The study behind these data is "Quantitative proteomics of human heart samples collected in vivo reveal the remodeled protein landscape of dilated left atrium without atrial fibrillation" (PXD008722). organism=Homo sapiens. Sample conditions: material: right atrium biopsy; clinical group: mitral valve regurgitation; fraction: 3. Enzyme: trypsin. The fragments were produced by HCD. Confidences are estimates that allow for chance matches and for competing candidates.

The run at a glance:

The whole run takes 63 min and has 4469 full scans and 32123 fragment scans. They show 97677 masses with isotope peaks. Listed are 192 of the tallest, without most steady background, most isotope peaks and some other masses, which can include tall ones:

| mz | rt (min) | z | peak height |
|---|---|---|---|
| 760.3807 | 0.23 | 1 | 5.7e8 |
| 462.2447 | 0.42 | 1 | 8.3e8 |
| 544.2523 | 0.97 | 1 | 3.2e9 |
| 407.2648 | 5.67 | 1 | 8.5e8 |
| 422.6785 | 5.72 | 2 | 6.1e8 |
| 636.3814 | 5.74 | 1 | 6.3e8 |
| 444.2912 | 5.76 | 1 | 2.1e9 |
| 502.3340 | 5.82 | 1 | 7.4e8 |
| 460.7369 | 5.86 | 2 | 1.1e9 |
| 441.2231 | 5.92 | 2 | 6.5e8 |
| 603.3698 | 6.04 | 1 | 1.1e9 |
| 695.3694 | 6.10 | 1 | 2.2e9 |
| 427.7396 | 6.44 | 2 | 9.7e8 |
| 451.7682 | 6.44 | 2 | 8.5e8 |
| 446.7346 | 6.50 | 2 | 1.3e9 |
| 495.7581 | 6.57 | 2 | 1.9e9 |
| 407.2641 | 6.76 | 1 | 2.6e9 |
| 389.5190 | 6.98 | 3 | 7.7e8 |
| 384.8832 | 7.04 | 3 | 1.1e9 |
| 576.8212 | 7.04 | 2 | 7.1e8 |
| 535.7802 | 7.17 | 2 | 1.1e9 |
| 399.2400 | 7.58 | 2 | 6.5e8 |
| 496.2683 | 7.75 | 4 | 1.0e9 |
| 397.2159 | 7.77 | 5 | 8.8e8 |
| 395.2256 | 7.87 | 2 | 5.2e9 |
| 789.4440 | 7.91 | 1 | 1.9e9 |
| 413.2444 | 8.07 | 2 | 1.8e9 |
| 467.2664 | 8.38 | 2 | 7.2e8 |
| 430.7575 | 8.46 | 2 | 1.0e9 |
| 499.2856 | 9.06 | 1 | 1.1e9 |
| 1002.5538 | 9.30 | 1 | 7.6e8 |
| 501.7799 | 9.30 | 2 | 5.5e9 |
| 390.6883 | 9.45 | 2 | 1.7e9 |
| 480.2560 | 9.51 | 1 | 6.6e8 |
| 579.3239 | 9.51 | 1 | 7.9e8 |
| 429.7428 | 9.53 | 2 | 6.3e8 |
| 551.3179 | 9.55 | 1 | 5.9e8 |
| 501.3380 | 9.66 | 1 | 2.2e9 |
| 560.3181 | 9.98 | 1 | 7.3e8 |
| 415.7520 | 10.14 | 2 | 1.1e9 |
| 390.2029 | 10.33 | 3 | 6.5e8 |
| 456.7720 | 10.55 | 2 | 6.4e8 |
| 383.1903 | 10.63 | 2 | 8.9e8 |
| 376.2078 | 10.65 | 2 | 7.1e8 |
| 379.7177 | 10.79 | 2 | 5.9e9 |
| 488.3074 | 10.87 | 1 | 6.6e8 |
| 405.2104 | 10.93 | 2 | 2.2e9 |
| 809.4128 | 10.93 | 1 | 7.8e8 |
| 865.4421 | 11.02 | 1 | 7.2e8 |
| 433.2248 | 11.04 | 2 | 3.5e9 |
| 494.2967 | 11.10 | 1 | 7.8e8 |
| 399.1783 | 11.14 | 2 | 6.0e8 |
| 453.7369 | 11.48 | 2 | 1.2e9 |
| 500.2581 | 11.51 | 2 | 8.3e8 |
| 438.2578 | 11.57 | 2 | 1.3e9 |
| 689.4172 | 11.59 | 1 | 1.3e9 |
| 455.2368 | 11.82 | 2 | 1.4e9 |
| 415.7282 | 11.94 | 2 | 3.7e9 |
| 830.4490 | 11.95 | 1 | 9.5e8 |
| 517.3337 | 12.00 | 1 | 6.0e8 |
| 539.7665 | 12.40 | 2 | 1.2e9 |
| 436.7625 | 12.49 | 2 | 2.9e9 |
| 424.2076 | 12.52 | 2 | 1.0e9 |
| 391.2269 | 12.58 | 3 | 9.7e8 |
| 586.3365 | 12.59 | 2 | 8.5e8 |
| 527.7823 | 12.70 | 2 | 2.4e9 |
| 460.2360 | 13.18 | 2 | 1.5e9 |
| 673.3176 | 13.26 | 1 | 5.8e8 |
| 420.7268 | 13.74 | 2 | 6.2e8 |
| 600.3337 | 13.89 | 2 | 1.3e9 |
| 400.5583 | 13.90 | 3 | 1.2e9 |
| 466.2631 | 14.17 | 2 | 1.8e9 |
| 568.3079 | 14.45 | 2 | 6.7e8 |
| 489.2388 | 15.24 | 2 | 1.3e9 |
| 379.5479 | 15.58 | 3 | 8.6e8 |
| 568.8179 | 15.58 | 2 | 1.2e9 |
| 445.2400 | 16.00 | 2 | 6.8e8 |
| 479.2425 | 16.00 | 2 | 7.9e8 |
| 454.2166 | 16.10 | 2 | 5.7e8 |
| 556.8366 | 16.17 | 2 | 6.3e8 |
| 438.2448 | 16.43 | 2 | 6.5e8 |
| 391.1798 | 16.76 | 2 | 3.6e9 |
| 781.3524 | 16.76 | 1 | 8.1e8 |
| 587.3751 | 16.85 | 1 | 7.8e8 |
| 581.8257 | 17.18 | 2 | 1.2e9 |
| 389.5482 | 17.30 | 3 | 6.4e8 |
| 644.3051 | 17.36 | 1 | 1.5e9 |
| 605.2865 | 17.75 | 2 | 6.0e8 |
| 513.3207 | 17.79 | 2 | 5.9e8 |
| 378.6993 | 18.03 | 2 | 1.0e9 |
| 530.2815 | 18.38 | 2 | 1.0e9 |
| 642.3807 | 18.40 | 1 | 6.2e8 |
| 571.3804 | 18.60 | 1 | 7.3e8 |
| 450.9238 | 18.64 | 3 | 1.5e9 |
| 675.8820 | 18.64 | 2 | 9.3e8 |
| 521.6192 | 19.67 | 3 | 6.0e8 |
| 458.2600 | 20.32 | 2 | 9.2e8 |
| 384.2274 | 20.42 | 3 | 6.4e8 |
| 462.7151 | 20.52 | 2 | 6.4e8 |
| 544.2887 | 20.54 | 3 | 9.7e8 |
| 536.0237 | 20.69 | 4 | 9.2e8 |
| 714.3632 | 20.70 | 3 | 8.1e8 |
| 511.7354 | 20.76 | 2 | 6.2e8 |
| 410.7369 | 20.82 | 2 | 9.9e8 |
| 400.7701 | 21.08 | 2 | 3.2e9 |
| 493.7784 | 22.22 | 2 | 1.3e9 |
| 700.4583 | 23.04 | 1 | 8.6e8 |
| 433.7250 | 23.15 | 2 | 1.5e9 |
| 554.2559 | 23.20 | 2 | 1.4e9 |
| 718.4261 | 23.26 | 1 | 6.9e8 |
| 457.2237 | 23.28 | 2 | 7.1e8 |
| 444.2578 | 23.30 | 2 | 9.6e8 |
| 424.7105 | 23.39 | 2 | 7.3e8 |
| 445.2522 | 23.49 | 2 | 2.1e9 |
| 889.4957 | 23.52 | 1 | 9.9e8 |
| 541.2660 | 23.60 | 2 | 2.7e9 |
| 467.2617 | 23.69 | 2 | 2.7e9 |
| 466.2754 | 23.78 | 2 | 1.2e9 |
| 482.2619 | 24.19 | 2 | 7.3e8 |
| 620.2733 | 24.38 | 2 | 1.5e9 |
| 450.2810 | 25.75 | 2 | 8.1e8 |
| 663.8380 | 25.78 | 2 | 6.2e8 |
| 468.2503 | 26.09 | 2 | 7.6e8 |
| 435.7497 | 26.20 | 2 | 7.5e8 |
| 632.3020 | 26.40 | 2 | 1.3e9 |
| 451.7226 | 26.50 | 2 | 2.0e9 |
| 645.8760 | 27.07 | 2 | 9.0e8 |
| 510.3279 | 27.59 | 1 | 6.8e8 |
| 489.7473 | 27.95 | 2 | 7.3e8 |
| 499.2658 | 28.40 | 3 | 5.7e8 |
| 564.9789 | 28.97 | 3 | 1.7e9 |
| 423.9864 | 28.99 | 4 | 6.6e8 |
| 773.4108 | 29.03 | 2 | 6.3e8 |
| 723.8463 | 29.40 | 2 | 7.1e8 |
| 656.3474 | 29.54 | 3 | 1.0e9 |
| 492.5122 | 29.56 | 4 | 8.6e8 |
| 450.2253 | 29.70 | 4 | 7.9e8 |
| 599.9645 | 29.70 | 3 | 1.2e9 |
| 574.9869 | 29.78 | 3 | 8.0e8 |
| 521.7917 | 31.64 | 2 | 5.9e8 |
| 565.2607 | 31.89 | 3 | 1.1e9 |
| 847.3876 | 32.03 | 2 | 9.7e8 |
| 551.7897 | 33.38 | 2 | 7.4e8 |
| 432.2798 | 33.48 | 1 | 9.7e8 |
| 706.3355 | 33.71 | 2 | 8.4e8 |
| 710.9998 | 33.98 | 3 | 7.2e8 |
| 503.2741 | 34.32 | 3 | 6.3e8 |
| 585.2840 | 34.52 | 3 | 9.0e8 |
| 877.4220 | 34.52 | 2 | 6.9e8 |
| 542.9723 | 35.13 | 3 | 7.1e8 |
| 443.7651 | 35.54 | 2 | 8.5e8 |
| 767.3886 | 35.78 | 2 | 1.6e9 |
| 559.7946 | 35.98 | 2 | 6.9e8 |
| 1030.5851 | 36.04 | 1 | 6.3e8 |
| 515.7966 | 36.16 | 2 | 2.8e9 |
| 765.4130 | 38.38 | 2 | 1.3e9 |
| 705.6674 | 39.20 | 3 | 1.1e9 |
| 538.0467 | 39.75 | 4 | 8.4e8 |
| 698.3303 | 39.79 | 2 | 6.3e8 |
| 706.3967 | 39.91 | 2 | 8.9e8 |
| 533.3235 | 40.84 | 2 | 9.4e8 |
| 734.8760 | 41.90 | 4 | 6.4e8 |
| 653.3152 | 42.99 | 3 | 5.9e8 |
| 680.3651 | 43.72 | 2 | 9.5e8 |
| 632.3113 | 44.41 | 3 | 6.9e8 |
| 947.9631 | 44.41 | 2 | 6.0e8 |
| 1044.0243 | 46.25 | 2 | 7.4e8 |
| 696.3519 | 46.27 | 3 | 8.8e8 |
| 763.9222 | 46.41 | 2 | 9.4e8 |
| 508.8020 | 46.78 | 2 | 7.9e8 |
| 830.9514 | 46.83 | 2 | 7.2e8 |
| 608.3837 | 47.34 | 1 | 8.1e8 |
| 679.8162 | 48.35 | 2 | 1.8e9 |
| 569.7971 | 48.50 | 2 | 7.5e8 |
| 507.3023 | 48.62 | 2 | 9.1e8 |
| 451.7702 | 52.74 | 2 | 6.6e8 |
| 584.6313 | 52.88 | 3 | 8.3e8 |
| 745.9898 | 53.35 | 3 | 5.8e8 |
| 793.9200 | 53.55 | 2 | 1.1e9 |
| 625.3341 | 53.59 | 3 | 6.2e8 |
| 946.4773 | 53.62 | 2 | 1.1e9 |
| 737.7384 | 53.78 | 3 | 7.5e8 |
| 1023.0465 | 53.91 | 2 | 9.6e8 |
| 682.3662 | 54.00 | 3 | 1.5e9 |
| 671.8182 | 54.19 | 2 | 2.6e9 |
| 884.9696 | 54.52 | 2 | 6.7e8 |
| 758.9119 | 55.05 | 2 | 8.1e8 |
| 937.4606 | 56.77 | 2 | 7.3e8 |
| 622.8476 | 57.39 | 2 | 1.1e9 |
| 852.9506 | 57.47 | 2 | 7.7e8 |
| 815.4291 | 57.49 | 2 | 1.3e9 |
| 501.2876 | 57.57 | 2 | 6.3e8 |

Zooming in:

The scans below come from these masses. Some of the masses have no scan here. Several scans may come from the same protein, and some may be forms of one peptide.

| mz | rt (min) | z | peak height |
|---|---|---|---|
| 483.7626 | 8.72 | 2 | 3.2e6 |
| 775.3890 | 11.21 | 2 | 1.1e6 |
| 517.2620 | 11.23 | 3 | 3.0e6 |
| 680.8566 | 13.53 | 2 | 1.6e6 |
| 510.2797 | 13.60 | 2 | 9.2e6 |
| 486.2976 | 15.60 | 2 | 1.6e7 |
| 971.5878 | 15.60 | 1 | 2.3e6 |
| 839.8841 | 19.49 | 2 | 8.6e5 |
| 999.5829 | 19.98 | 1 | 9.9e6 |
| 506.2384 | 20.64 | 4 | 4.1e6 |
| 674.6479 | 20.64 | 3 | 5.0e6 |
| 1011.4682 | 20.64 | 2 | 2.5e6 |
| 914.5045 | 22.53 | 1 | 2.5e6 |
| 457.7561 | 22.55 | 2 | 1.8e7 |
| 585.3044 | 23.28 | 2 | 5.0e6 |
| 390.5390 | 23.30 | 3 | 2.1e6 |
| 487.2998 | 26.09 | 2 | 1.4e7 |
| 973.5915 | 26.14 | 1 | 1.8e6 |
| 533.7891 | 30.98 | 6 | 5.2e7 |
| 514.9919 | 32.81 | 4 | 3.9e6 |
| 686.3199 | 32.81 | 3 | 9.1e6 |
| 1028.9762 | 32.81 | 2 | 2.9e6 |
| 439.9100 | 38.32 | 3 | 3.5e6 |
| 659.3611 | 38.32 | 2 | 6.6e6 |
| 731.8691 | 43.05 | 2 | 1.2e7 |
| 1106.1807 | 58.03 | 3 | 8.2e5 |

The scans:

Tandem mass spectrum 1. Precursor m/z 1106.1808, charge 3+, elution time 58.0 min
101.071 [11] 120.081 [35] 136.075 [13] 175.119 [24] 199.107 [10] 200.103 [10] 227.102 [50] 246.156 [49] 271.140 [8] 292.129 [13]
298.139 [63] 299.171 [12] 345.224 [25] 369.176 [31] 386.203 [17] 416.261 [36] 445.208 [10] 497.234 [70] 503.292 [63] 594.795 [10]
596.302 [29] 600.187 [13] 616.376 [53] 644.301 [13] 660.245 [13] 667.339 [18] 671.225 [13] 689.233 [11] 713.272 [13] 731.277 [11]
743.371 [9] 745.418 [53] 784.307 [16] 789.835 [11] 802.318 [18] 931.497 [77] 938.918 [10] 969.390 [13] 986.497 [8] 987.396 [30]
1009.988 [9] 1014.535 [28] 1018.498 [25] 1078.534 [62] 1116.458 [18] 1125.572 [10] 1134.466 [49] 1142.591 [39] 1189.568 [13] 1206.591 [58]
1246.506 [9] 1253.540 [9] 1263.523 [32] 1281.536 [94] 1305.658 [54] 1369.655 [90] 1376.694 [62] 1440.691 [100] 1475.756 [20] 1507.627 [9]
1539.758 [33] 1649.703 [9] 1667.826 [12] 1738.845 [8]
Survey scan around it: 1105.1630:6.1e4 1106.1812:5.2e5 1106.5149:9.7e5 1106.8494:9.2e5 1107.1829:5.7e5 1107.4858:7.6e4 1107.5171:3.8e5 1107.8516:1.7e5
Sequence: LSGGDDDAAGQFFPEAAQVAYQM[+15.9949]WELSAVAR 99%
From: Annexin A6 (ANXA6, P08133)
Assigned peaks:
175.12 y1
246.16 y2
345.22 y3
416.26 y4
503.29 y5
616.38 y6
745.42 y7
931.50 y8
1078.53 y9
1206.59 y10
1369.66 y11
1440.69 y12
1539.76 y13
1667.83 y14
1738.85 y15
1018.50 y18^2
660.25 b7
731.28 b8
802.32 b9
987.40 b11
1134.47 b12
1281.54 b13
1507.63 b15
1649.70 b17
1014.54 y9-CH4SO
1142.59 y10-CH4SO
1189.57 y10-NH3
594.80 y10-H2O^2
1305.66 y11-CH4SO
1376.69 y12-CH4SO
1475.76 y13-CH4SO
986.50 y18-CH4SO^2
1009.99 y18-NH3^2
713.27 b8-H2O
784.31 b9-H2O
969.39 b11-H2O
1116.46 b12-H2O
1263.52 b13-H2O
1253.54 a13
199.11 PE-CO internal
200.10 AQ internal
227.10 PE internal
271.14 AAQ internal
292.13 YQ internal
298.14 PEA internal
299.17 AQV internal
369.18 PEAA internal
445.21 FPEA internal
497.23 PEAAQ internal
596.30 PEAAQV internal
101.07 imm. Q
120.08 imm. F
136.08 imm. Y

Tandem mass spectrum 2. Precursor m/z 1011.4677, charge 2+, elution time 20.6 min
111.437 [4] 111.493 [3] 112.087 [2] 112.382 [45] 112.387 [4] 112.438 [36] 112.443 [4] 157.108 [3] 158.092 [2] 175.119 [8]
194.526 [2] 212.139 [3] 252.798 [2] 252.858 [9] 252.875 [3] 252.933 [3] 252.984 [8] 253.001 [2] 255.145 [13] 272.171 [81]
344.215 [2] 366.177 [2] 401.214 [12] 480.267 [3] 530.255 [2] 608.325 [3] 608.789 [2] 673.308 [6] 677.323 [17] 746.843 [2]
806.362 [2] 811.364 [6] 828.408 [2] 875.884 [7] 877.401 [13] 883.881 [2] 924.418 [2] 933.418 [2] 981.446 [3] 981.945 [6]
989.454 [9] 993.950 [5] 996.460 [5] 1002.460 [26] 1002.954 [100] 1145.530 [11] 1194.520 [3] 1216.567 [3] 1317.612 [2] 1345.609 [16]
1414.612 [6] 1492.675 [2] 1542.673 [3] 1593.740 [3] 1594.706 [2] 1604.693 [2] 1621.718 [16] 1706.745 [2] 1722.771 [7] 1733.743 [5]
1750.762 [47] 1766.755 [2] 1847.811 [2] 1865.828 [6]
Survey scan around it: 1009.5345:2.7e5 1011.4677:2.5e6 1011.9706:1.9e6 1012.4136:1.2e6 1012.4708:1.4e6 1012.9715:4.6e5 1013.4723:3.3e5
Sequence: RVSHQGYSTEAEFEEPR 99%
From: Alpha-2-macroglobulin receptor-associated protein (LRPAP1, P30533)
Assigned peaks:
175.12 y1
272.17 y2
401.21 y3
530.26 y4
677.32 y5
806.36 y6
877.40 y7
1194.52 y10
1414.61 y12
1542.67 y13
1766.76 y15
883.88 y15^2
1865.83 y16
933.42 y16^2
480.27 b4
608.33 b5
828.41 b7
1145.53 b10
1216.57 b11
608.79 b11^2
1345.61 b12
673.31 b12^2
1492.68 b13
746.84 b13^2
1621.72 b14
811.36 b14^2
1750.76 b15
875.88 b15^2
1847.81 b16
924.42 b16^2
157.11 y1-H2O
158.09 y1-NH3
255.15 y2-NH3
1604.69 b14-NH3
1733.74 b15-NH3
1317.61 a12
1722.77 a15
1002.46 p-H2O^2
1002.95 p-NH3^2
112.09 imm. R-NH3

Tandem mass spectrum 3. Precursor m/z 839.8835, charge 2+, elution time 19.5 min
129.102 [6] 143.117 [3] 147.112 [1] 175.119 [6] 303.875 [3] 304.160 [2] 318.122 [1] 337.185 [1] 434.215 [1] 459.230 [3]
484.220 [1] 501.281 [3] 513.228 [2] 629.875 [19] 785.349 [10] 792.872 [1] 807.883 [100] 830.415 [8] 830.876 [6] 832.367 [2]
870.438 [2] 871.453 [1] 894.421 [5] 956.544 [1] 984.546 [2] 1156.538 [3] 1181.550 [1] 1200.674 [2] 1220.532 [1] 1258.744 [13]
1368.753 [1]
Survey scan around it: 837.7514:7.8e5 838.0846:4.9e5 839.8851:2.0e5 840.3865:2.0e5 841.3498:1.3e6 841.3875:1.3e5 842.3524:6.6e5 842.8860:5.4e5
Sequence: SQSRPNDIM[+15.9949]AEVC[+57.0215]R 90%
From: 5'-AMP-activated protein kinase catalytic subunit alpha-1 (PRKAA1, Q13131)
Assigned peaks:
175.12 y1
434.22 y3
894.42 y7
1220.53 y10
459.23 b4
785.35 b7
318.12 y2-NH3
830.42 y7-CH4SO
1156.54 y10-CH4SO
1181.55 b11-CH4SO
807.88 p-CH4SO^2
830.88 p-H2O^2

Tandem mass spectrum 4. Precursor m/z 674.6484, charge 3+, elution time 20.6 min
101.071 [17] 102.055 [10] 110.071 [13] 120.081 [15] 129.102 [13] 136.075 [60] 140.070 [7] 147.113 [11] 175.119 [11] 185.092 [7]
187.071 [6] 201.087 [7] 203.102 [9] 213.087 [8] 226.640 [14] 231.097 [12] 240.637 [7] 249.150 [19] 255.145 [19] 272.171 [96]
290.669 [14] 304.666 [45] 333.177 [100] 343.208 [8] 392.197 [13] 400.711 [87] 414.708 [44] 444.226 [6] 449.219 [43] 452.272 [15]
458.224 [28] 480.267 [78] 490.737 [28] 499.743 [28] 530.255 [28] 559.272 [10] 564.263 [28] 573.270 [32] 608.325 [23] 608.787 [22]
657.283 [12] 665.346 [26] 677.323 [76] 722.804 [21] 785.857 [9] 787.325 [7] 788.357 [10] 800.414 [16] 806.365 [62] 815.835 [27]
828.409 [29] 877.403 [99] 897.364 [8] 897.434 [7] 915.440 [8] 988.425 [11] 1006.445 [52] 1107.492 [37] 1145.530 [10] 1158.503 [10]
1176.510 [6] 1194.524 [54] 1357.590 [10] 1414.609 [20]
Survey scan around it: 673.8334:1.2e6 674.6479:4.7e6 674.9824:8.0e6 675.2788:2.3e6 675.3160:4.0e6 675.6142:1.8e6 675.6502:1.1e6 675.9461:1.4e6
The same neutral mass as scan 2, at another charge and at about the same time. Shared peaks include scan 2's y1, y2, y4, y5, y6, y7, y10 and y12.
Sequence: RVSHQGYSTEAEFEEPR 99%
From: Alpha-2-macroglobulin receptor-associated protein (LRPAP1, P30533)
Assigned peaks:
175.12 y1
272.17 y2
530.26 y4
677.32 y5
806.37 y6
877.40 y7
1006.45 y8
1107.49 y9
1194.52 y10
1357.59 y11
1414.61 y12
343.21 b3
480.27 b4
240.64 b4^2
608.33 b5
304.67 b5^2
665.35 b6
333.18 b6^2
828.41 b7
414.71 b7^2
915.44 b8
458.22 b8^2
1145.53 b10
573.27 b10^2
608.79 b11^2
255.15 y2-NH3
788.36 y6-H2O
1176.51 y10-H2O
120.08 b2-NH3^2
897.43 b8-H2O
449.22 b8-H2O^2
499.74 b9-H2O^2
564.26 b10-H2O^2
452.27 a4
800.41 a7
201.09 EA internal
203.10 TE-CO internal
213.09 TE-H2O internal
231.10 TE internal
101.07 imm. Q
102.06 imm. E
110.07 imm. H
136.08 imm. Y

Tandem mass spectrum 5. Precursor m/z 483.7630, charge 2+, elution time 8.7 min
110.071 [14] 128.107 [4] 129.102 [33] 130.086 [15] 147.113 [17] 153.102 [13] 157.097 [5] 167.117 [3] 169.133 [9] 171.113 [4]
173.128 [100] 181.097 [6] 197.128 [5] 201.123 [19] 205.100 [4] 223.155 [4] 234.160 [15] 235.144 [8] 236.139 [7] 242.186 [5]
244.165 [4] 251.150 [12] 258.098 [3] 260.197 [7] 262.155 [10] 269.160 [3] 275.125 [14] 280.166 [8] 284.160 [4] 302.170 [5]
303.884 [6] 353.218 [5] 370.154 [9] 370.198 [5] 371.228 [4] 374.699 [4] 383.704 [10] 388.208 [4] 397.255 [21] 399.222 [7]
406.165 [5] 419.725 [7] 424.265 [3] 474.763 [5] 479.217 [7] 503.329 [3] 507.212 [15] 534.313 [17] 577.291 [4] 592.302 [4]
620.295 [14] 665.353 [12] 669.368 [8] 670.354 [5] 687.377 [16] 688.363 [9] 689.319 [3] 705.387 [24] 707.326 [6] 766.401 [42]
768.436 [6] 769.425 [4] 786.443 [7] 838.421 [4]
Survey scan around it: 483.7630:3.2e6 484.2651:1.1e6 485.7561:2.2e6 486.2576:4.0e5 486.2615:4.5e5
Sequence: SLTMHHLK 99%
From: Protein zyg-11 homolog B (ZYG11B, Q9C0D3)
Assigned peaks:
147.11 y1
260.20 y2
397.26 y3
534.31 y4
665.35 y5
766.40 y6
383.70 y6^2
201.12 b2
302.17 b3
707.33 b6
129.10 y1-H2O
130.09 y1-NH3
242.19 y2-H2O
374.70 y6-H2O^2
284.16 b3-H2O
689.32 b6-H2O
173.13 a2
223.16 HL-CO internal
251.15 HL internal
275.13 HH internal
370.15 TMH internal
388.21 HHL internal
406.17 MHH internal
507.21 TMHH internal
110.07 imm. H

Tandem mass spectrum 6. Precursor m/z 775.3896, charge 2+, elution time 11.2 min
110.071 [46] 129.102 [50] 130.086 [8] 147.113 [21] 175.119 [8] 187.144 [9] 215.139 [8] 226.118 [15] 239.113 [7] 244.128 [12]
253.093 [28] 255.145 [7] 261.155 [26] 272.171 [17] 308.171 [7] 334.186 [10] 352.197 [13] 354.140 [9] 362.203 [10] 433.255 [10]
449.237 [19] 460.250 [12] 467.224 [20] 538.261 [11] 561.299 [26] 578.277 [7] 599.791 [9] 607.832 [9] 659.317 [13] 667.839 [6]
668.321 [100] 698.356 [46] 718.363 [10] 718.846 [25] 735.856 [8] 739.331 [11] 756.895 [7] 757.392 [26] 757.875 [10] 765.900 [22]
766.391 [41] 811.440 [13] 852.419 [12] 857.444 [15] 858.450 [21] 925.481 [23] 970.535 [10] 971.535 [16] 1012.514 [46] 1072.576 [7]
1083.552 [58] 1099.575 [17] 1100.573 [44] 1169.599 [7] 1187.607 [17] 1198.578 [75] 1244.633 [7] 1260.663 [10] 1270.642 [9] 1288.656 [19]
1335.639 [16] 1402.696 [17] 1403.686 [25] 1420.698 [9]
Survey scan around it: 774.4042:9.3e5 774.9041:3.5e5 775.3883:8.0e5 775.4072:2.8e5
Sequence: LTHDASNIHTSTPR 99%
From: WD repeat-containing protein 47 (WDR47, O94967)
Assigned peaks:
175.12 y1
272.17 y2
460.25 y4
561.30 y5
698.36 y6
811.44 y7
925.48 y8
1012.51 y9
1083.55 y10
1198.58 y11
599.79 y11^2
1335.64 y12
668.32 y12^2
718.85 y13^2
215.14 b2
352.20 b3
467.22 b4
538.26 b5
739.33 b7
852.42 b8
255.15 y2-NH3
659.32 y12-H2O^2
334.19 b3-H2O
187.14 a2
239.11 TH internal
253.09 HD internal
354.14 THD internal
110.07 imm. H
Probably co-isolated: LTTQRQEIESTNK [z=2] - y1 147.11, y2 261.16, y3 362.20, y4 449.24, y5 578.28, b7 857.44, b8 970.54, b9 1099.58

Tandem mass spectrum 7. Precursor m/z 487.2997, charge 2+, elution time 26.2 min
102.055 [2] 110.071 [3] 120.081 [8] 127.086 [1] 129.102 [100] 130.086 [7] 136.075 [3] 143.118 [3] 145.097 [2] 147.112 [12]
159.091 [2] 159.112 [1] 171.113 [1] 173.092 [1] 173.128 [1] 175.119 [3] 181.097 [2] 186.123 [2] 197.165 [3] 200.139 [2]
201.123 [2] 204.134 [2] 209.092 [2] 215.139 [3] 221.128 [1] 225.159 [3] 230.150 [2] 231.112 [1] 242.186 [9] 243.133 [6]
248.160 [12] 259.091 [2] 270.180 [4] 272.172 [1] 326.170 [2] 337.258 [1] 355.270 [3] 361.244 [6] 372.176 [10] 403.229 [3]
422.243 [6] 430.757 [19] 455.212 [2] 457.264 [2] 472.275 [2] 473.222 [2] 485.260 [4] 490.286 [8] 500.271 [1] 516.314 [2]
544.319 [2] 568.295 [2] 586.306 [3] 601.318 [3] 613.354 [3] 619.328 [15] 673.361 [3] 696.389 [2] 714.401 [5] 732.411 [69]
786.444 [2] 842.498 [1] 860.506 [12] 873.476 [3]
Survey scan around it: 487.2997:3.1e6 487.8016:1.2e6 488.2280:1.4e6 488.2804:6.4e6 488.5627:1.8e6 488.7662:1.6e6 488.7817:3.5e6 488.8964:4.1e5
Sequence: LKLEELTK 99%
From: Transmembrane protein 120A (TMEM120A, Q9BXJ8)
Assigned peaks:
147.11 y1
248.16 y2
361.24 y3
490.29 y4
619.33 y5
732.41 y6
860.51 y7
430.76 y7^2
242.19 b2
355.27 b3
613.35 b5
129.10 y1-H2O
130.09 y1-NH3
230.15 y2-H2O
472.28 y4-H2O
601.32 y5-H2O
714.40 y6-H2O
842.50 y7-H2O
422.24 y7-NH3^2
225.16 b2-NH3
337.26 b3-H2O
215.14 LT internal
243.13 LE internal
259.09 EE internal
372.18 LEE internal
473.22 EELT internal
485.26 LEEL internal
500.27 KLEE internal
102.06 imm. E

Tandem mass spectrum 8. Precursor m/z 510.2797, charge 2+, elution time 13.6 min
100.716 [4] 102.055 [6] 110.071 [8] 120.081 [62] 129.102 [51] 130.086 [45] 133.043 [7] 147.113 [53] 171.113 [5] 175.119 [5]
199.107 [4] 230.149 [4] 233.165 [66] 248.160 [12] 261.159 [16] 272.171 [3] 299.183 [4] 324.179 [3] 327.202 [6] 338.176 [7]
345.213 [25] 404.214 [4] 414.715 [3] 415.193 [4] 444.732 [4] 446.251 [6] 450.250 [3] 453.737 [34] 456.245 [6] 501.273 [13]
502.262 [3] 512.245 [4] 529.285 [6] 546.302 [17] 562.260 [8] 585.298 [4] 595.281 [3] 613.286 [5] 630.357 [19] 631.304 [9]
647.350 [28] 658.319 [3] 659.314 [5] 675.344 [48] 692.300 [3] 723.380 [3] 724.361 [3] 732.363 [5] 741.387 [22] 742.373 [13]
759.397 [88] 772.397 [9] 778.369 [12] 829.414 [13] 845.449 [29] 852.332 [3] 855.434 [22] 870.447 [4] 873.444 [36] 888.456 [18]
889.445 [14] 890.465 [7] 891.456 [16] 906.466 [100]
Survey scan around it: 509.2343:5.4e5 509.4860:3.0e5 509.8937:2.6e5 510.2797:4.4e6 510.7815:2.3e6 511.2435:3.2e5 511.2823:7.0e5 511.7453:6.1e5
Sequence: LFEREPTK 99%
From: Protein kinase C delta type (PRKCD, Q05655)
Assigned peaks:
147.11 y1
248.16 y2
345.21 y3
630.36 y5
759.40 y6
906.47 y7
453.74 y7^2
261.16 b2
546.30 b4
675.34 b5
338.18 b5^2
772.40 b6
873.44 b7
129.10 y1-H2O
130.09 y1-NH3
230.15 y2-H2O
327.20 y3-H2O
456.25 y4-H2O
741.39 y6-H2O
742.37 y6-NH3
888.46 y7-H2O
889.45 y7-NH3
444.73 y7-H2O^2
658.32 b5-NH3
855.43 b7-H2O
233.17 a2
647.35 a5
845.45 a7
501.27 p-H2O^2
171.11 PT-CO internal
199.11 PT internal
415.19 ERE internal
512.25 EREP internal
562.26 FERE internal
102.06 imm. E
120.08 imm. F

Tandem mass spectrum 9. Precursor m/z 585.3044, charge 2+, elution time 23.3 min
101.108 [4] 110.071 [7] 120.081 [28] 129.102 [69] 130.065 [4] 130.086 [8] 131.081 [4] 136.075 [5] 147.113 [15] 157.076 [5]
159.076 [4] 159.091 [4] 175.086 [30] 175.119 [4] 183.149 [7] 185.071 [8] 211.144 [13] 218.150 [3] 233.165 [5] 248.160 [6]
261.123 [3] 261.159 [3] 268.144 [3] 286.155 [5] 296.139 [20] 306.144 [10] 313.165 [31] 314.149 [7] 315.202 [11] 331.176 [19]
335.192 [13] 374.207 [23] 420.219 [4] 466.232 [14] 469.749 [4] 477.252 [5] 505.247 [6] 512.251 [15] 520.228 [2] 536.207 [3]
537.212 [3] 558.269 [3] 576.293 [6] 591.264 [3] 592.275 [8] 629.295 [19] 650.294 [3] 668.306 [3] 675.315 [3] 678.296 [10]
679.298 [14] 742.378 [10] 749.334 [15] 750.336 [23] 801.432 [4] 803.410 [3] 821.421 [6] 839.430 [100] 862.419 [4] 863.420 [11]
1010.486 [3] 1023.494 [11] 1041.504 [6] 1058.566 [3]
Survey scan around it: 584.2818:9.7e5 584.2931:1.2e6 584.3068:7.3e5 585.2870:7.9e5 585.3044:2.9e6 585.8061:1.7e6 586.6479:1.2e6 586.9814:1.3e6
Sequence: KW[+15.9949]PLYMSTK 90%
From: Isocitrate dehydrogenase [NADP], mitochondrial (IDH2, P48735)
Assigned peaks:
147.11 y1
248.16 y2
335.19 y3
466.23 y4
629.30 y5
742.38 y6
839.43 y7
420.22 y7^2
1041.50 y8
331.18 b2
1023.49 b8
512.25 b8^2
129.10 y1-H2O
130.09 y1-NH3
306.14 y5-H2O^2
821.42 y7-H2O
313.17 b2-H2O
314.15 b2-NH3
101.11 a1
576.29 p-H2O^2
183.15 PL-CO internal
211.14 PL internal
374.21 PLY internal
505.25 PLYM internal
592.28 PLYMS internal
136.08 imm. Y
159.09 imm. W

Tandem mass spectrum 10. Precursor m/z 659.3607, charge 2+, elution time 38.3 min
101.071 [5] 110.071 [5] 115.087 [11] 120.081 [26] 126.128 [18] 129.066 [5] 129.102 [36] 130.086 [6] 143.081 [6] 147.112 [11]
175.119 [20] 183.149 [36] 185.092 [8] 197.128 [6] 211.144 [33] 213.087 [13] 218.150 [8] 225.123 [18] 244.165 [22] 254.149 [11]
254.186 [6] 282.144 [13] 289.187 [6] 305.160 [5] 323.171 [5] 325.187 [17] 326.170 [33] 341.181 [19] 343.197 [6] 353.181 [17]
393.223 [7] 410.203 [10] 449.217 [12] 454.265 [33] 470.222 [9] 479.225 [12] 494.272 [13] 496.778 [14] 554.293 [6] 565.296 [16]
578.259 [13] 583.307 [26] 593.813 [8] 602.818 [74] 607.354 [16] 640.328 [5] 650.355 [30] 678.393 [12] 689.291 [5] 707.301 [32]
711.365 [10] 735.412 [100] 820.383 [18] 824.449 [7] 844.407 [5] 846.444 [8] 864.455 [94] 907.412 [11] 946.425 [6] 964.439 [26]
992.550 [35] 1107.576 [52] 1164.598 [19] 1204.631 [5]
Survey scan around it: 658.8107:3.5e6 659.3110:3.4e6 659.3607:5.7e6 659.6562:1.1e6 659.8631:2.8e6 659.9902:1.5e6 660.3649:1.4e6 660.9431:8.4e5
Sequence: [+42.0106]-IPC[+57.0215]RAALTFAR 40%; or LPEGHLPEGAGLK 5%
From: Cationic amino acid transporter 2 (SLC7A2, P52569), if the peptide is right
Assigned peaks (first sequence):
175.12 y1
393.22 y3
494.27 y4
607.35 y5
678.39 y6
640.33 b5
711.37 b6
824.45 b7
650.36 p-H2O^2
120.08 imm. F

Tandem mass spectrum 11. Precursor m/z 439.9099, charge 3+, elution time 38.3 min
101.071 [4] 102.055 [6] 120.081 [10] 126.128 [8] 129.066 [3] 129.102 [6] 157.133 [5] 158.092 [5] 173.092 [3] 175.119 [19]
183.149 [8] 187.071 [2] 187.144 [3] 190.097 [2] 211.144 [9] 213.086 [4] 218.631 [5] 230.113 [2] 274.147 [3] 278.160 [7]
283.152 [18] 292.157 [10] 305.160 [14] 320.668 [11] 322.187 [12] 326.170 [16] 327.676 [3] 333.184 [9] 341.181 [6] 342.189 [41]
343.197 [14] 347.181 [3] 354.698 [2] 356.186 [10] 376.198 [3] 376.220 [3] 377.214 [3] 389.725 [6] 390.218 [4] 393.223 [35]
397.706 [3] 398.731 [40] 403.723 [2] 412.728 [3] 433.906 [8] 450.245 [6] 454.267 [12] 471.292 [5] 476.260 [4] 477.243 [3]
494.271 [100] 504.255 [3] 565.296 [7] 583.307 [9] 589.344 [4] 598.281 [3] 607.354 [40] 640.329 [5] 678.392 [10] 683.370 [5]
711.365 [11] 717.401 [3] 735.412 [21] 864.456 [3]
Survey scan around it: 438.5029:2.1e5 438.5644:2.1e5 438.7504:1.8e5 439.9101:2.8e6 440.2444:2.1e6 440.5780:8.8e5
Sequence: [+42.0106]-IPC[+57.0215]RAALTFAR 55%; or [+42.0106]-IPC[+57.0215]RAALTAFR 5%
From: Cationic amino acid transporter 2 (SLC7A2, P52569), if the peptide is right
Assigned peaks (first sequence):
175.12 y1
393.22 y3
494.27 y4
607.35 y5
678.39 y6
640.33 b5
320.67 b5^2
711.37 b6
356.19 b6^2
412.73 b7^2
158.09 y1-NH3
376.20 y3-NH3
476.26 y4-H2O
477.24 y4-NH3
589.34 y5-H2O
347.18 b6-H2O^2
403.72 b7-H2O^2
683.37 a6
433.91 p-H2O^3
120.08 imm. F

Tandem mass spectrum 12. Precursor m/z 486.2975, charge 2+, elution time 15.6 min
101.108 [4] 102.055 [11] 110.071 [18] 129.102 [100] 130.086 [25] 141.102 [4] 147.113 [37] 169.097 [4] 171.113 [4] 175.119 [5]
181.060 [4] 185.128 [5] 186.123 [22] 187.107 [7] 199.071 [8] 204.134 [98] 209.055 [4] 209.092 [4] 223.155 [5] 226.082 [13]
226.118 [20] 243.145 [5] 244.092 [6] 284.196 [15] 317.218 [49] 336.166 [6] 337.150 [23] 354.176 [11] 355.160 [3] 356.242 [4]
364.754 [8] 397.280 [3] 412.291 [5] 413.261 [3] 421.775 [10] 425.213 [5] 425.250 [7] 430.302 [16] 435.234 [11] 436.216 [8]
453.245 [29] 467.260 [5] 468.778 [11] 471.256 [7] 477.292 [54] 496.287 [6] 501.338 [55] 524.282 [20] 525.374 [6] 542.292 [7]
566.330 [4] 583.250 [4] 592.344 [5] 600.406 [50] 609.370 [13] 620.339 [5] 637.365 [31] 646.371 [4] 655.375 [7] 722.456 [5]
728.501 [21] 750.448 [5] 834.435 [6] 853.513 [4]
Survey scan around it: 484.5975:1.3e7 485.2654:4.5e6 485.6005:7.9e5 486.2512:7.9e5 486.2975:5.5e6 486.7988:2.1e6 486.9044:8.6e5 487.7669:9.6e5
Sequence: ENKVAIIGK 99%
From: Isocitrate dehydrogenase [NAD] subunit beta, mitochondrial (IDH3B, O43837)
Assigned peaks:
147.11 y1
204.13 y2
317.22 y3
430.30 y4
501.34 y5
600.41 y6
728.50 y7
364.75 y7^2
421.78 y8^2
244.09 b2
471.26 b4
542.29 b5
655.38 b6
129.10 y1-H2O
130.09 y1-NH3
186.12 y2-H2O
187.11 y2-NH3
412.29 y4-H2O
356.24 y7-NH3^2
413.26 y8-NH3^2
226.08 b2-H2O
354.18 b3-H2O
355.16 b3-NH3
453.25 b4-H2O
524.28 b5-H2O
637.37 b6-H2O
750.45 b7-H2O
102.06 a1
477.29 p-H2O^2
171.11 VA internal
185.13 AI internal
243.15 NK internal
284.20 VAI internal
397.28 VAII internal
101.11 imm. K

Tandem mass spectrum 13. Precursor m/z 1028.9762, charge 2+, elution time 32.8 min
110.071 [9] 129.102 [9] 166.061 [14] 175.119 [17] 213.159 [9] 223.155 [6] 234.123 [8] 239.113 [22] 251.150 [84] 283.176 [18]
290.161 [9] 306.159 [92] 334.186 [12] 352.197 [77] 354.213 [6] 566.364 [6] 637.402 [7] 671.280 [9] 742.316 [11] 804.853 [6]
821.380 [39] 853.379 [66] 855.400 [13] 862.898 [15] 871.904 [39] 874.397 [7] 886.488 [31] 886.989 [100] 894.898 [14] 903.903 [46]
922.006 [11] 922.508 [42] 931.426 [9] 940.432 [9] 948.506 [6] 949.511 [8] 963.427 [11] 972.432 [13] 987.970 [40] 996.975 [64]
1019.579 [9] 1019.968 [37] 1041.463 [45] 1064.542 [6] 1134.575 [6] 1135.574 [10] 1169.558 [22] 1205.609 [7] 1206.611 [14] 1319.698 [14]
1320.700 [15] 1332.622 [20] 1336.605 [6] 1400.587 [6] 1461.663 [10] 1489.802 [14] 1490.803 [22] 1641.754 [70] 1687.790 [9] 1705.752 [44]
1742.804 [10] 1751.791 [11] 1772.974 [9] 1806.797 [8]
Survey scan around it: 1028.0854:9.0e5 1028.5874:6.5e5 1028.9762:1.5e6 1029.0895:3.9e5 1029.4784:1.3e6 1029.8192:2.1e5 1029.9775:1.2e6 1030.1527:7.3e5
Sequence: IHTPM[+15.9949]EYKGELASYDMR 99%
From: Isocitrate dehydrogenase [NAD] subunit beta, mitochondrial (IDH3B, O43837)
Assigned peaks:
175.12 y1
306.16 y2
671.28 y5
742.32 y6
855.40 y7
1041.46 y9
1169.56 y10
1332.62 y11
1461.66 y12
804.85 y13^2
1705.75 y14
853.38 y14^2
1806.80 y15
903.90 y15^2
972.43 y16^2
251.15 b2
352.20 b3
1751.79 b15
1641.75 y14-CH4SO
821.38 y14-CH4SO^2
1742.80 y15-CH4SO
871.90 y15-CH4SO^2
894.90 y15-H2O^2
940.43 y16-CH4SO^2
963.43 y16-H2O^2
334.19 b3-H2O
1687.79 b15-CH4SO
223.16 a2
996.98 p-CH4SO^2
1019.97 p-H2O^2
239.11 HT internal
110.07 imm. H
Probably co-isolated: IVAPGKGILAADESTGSIAKR [z=2] - b2 213.16, b6 566.36, y9 948.51, y11 1134.58, y12 1205.61

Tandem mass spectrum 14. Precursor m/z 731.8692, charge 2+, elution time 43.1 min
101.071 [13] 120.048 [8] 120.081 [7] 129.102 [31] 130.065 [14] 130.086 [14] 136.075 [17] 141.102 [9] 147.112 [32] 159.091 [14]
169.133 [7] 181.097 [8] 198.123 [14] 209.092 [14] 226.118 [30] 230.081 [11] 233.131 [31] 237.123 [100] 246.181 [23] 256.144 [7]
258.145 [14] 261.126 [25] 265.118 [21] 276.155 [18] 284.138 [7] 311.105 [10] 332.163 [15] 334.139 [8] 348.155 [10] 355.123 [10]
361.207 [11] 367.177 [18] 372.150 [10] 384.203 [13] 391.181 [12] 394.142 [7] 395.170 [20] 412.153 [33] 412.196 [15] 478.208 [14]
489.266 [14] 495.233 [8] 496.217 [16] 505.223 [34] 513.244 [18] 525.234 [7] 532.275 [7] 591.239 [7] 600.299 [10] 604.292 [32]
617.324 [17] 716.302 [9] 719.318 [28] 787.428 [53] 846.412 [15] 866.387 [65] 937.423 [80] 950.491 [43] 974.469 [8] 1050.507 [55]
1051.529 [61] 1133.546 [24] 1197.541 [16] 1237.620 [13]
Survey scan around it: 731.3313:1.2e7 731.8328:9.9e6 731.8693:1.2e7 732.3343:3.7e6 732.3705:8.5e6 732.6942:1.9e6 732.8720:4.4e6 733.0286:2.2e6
Sequence: no confident match
Part of the spectrum fits: TYM[+15.9949]LAFDVNDEK [z=2] - y1 147.11, b2 265.12, y2 276.16, y3 391.18, b3 412.15, y4 505.22, y5 604.29, y6 719.32, y7 866.39, y8 937.42, y9 1050.51, y10 1197.54

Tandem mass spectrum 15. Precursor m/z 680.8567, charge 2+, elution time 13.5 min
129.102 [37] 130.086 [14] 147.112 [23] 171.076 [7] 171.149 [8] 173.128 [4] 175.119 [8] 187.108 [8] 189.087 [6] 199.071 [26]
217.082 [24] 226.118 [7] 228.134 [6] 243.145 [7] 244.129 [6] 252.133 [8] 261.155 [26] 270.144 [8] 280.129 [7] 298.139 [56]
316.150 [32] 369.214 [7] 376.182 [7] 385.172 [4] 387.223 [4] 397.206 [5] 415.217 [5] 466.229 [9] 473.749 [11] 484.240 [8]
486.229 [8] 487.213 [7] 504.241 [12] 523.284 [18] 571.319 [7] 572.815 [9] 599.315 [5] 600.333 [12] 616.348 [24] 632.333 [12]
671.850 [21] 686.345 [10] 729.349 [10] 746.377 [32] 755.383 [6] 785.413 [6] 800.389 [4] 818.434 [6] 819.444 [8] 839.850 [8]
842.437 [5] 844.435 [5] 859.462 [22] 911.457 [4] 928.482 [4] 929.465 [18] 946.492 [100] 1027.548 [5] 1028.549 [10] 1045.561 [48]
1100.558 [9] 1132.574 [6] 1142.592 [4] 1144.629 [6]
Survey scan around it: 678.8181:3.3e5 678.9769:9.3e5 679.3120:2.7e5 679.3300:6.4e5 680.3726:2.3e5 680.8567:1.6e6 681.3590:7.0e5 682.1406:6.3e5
Sequence: ESVVSINKQDNK 99%
From: Tyrosine-protein kinase JAK1 (JAK1, P23458)
Assigned peaks:
147.11 y1
261.16 y2
376.18 y3
504.24 y4
632.33 y5
746.38 y6
859.46 y7
946.49 y8
473.75 y8^2
1045.56 y9
523.28 y9^2
1144.63 y10
572.82 y10^2
217.08 b2
316.15 b3
415.22 b4
1100.56 b10
129.10 y1-H2O
130.09 y1-NH3
243.15 y2-H2O
244.13 y2-NH3
486.23 y4-H2O
487.21 y4-NH3
729.35 y6-NH3
842.44 y7-NH3
928.48 y8-H2O
929.47 y8-NH3
1027.55 y9-H2O
199.07 b2-H2O
298.14 b3-H2O
397.21 b4-H2O
484.24 b5-H2O
189.09 a2
387.22 a4
671.85 p-H2O^2
187.11 SV internal
228.13 IN internal

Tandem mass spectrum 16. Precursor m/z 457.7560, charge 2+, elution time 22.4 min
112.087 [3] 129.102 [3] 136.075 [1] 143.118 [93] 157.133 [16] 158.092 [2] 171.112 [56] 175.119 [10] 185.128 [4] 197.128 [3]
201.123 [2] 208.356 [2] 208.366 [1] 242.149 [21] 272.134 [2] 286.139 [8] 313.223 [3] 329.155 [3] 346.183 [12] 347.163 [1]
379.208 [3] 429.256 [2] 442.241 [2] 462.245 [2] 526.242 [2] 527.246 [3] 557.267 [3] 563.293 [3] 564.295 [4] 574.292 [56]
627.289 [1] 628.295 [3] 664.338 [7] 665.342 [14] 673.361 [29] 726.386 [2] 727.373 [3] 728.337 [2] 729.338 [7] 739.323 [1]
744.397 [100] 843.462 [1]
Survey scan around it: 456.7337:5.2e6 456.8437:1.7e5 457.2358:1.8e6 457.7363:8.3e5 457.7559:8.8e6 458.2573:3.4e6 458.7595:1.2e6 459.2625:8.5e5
Sequence: AVAVDLGNR 99%
From: Polyribonucleotide nucleotidyltransferase 1, mitochondrial (PNPT1, Q8TCS8)
Assigned peaks:
175.12 y1
346.18 y3
574.29 y5
673.36 y6
744.40 y7
843.46 y8
171.11 b2
242.15 b3
158.09 y1-NH3
272.13 y2-NH3
329.16 y3-NH3
442.24 y4-NH3
557.27 y5-NH3
726.39 y7-H2O
727.37 y7-NH3
143.12 a2
286.14 AVD internal
112.09 imm. R-NH3

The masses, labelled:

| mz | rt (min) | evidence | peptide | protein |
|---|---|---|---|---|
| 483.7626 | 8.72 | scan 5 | SLTMHHLK | ZYG11B |
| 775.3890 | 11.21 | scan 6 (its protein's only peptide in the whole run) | LTHDASNIHTSTPR | WDR47 (rests on one peptide) |
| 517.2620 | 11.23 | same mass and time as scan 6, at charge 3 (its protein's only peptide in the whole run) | LTHDASNIHTSTPR | WDR47 (rests on one peptide) |
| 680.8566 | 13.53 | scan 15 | ESVVSINKQDNK | JAK1 |
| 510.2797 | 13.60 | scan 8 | LFEREPTK | PRKCD |
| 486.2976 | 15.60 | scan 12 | ENKVAIIGK | IDH3B |
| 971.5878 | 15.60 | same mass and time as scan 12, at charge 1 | ENKVAIIGK | IDH3B |
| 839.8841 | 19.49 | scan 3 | SQSRPNDIM[+15.9949]AEVC[+57.0215]R | PRKAA1 |
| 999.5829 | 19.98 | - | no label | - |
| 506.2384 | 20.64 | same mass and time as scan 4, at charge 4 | RVSHQGYSTEAEFEEPR | LRPAP1 |
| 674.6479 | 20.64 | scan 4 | RVSHQGYSTEAEFEEPR | LRPAP1 |
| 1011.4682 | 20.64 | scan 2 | RVSHQGYSTEAEFEEPR | LRPAP1 |
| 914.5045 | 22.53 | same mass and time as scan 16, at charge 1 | AVAVDLGNR | PNPT1 |
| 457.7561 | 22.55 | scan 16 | AVAVDLGNR | PNPT1 |
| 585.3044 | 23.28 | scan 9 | KW[+15.9949]PLYMSTK | IDH2 |
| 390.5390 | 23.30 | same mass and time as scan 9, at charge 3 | KW[+15.9949]PLYMSTK | IDH2 |
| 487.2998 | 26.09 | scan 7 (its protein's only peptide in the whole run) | LKLEELTK | TMEM120A (rests on one peptide) |
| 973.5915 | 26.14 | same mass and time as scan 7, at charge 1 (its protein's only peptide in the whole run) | LKLEELTK | TMEM120A (rests on one peptide) |
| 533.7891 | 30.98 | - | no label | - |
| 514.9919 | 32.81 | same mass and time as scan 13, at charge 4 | IHTPM[+15.9949]EYKGELASYDMR | IDH3B |
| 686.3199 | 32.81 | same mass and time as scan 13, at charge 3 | IHTPM[+15.9949]EYKGELASYDMR | IDH3B |
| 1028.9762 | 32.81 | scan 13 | IHTPM[+15.9949]EYKGELASYDMR | IDH3B |
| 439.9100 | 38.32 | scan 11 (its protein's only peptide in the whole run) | [+42.0106]-IPC[+57.0215]RAALTFAR (uncertain) | SLC7A2, if the peptide is right (rests on one peptide) |
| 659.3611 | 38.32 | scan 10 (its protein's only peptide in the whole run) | [+42.0106]-IPC[+57.0215]RAALTFAR (only a guess) | SLC7A2, if the peptide is right (rests on one peptide) |
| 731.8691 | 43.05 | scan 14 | no label | - |
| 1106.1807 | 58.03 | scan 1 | LSGGDDDAAGQFFPEAAQVAYQM[+15.9949]WELSAVAR | ANXA6 |

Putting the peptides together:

- Scans 12 and 13: 2 peptides of Isocitrate dehydrogenase [NAD] subunit beta, mitochondrial (IDH3B, O43837). These scans cover residues 106-131 of its 385 residues.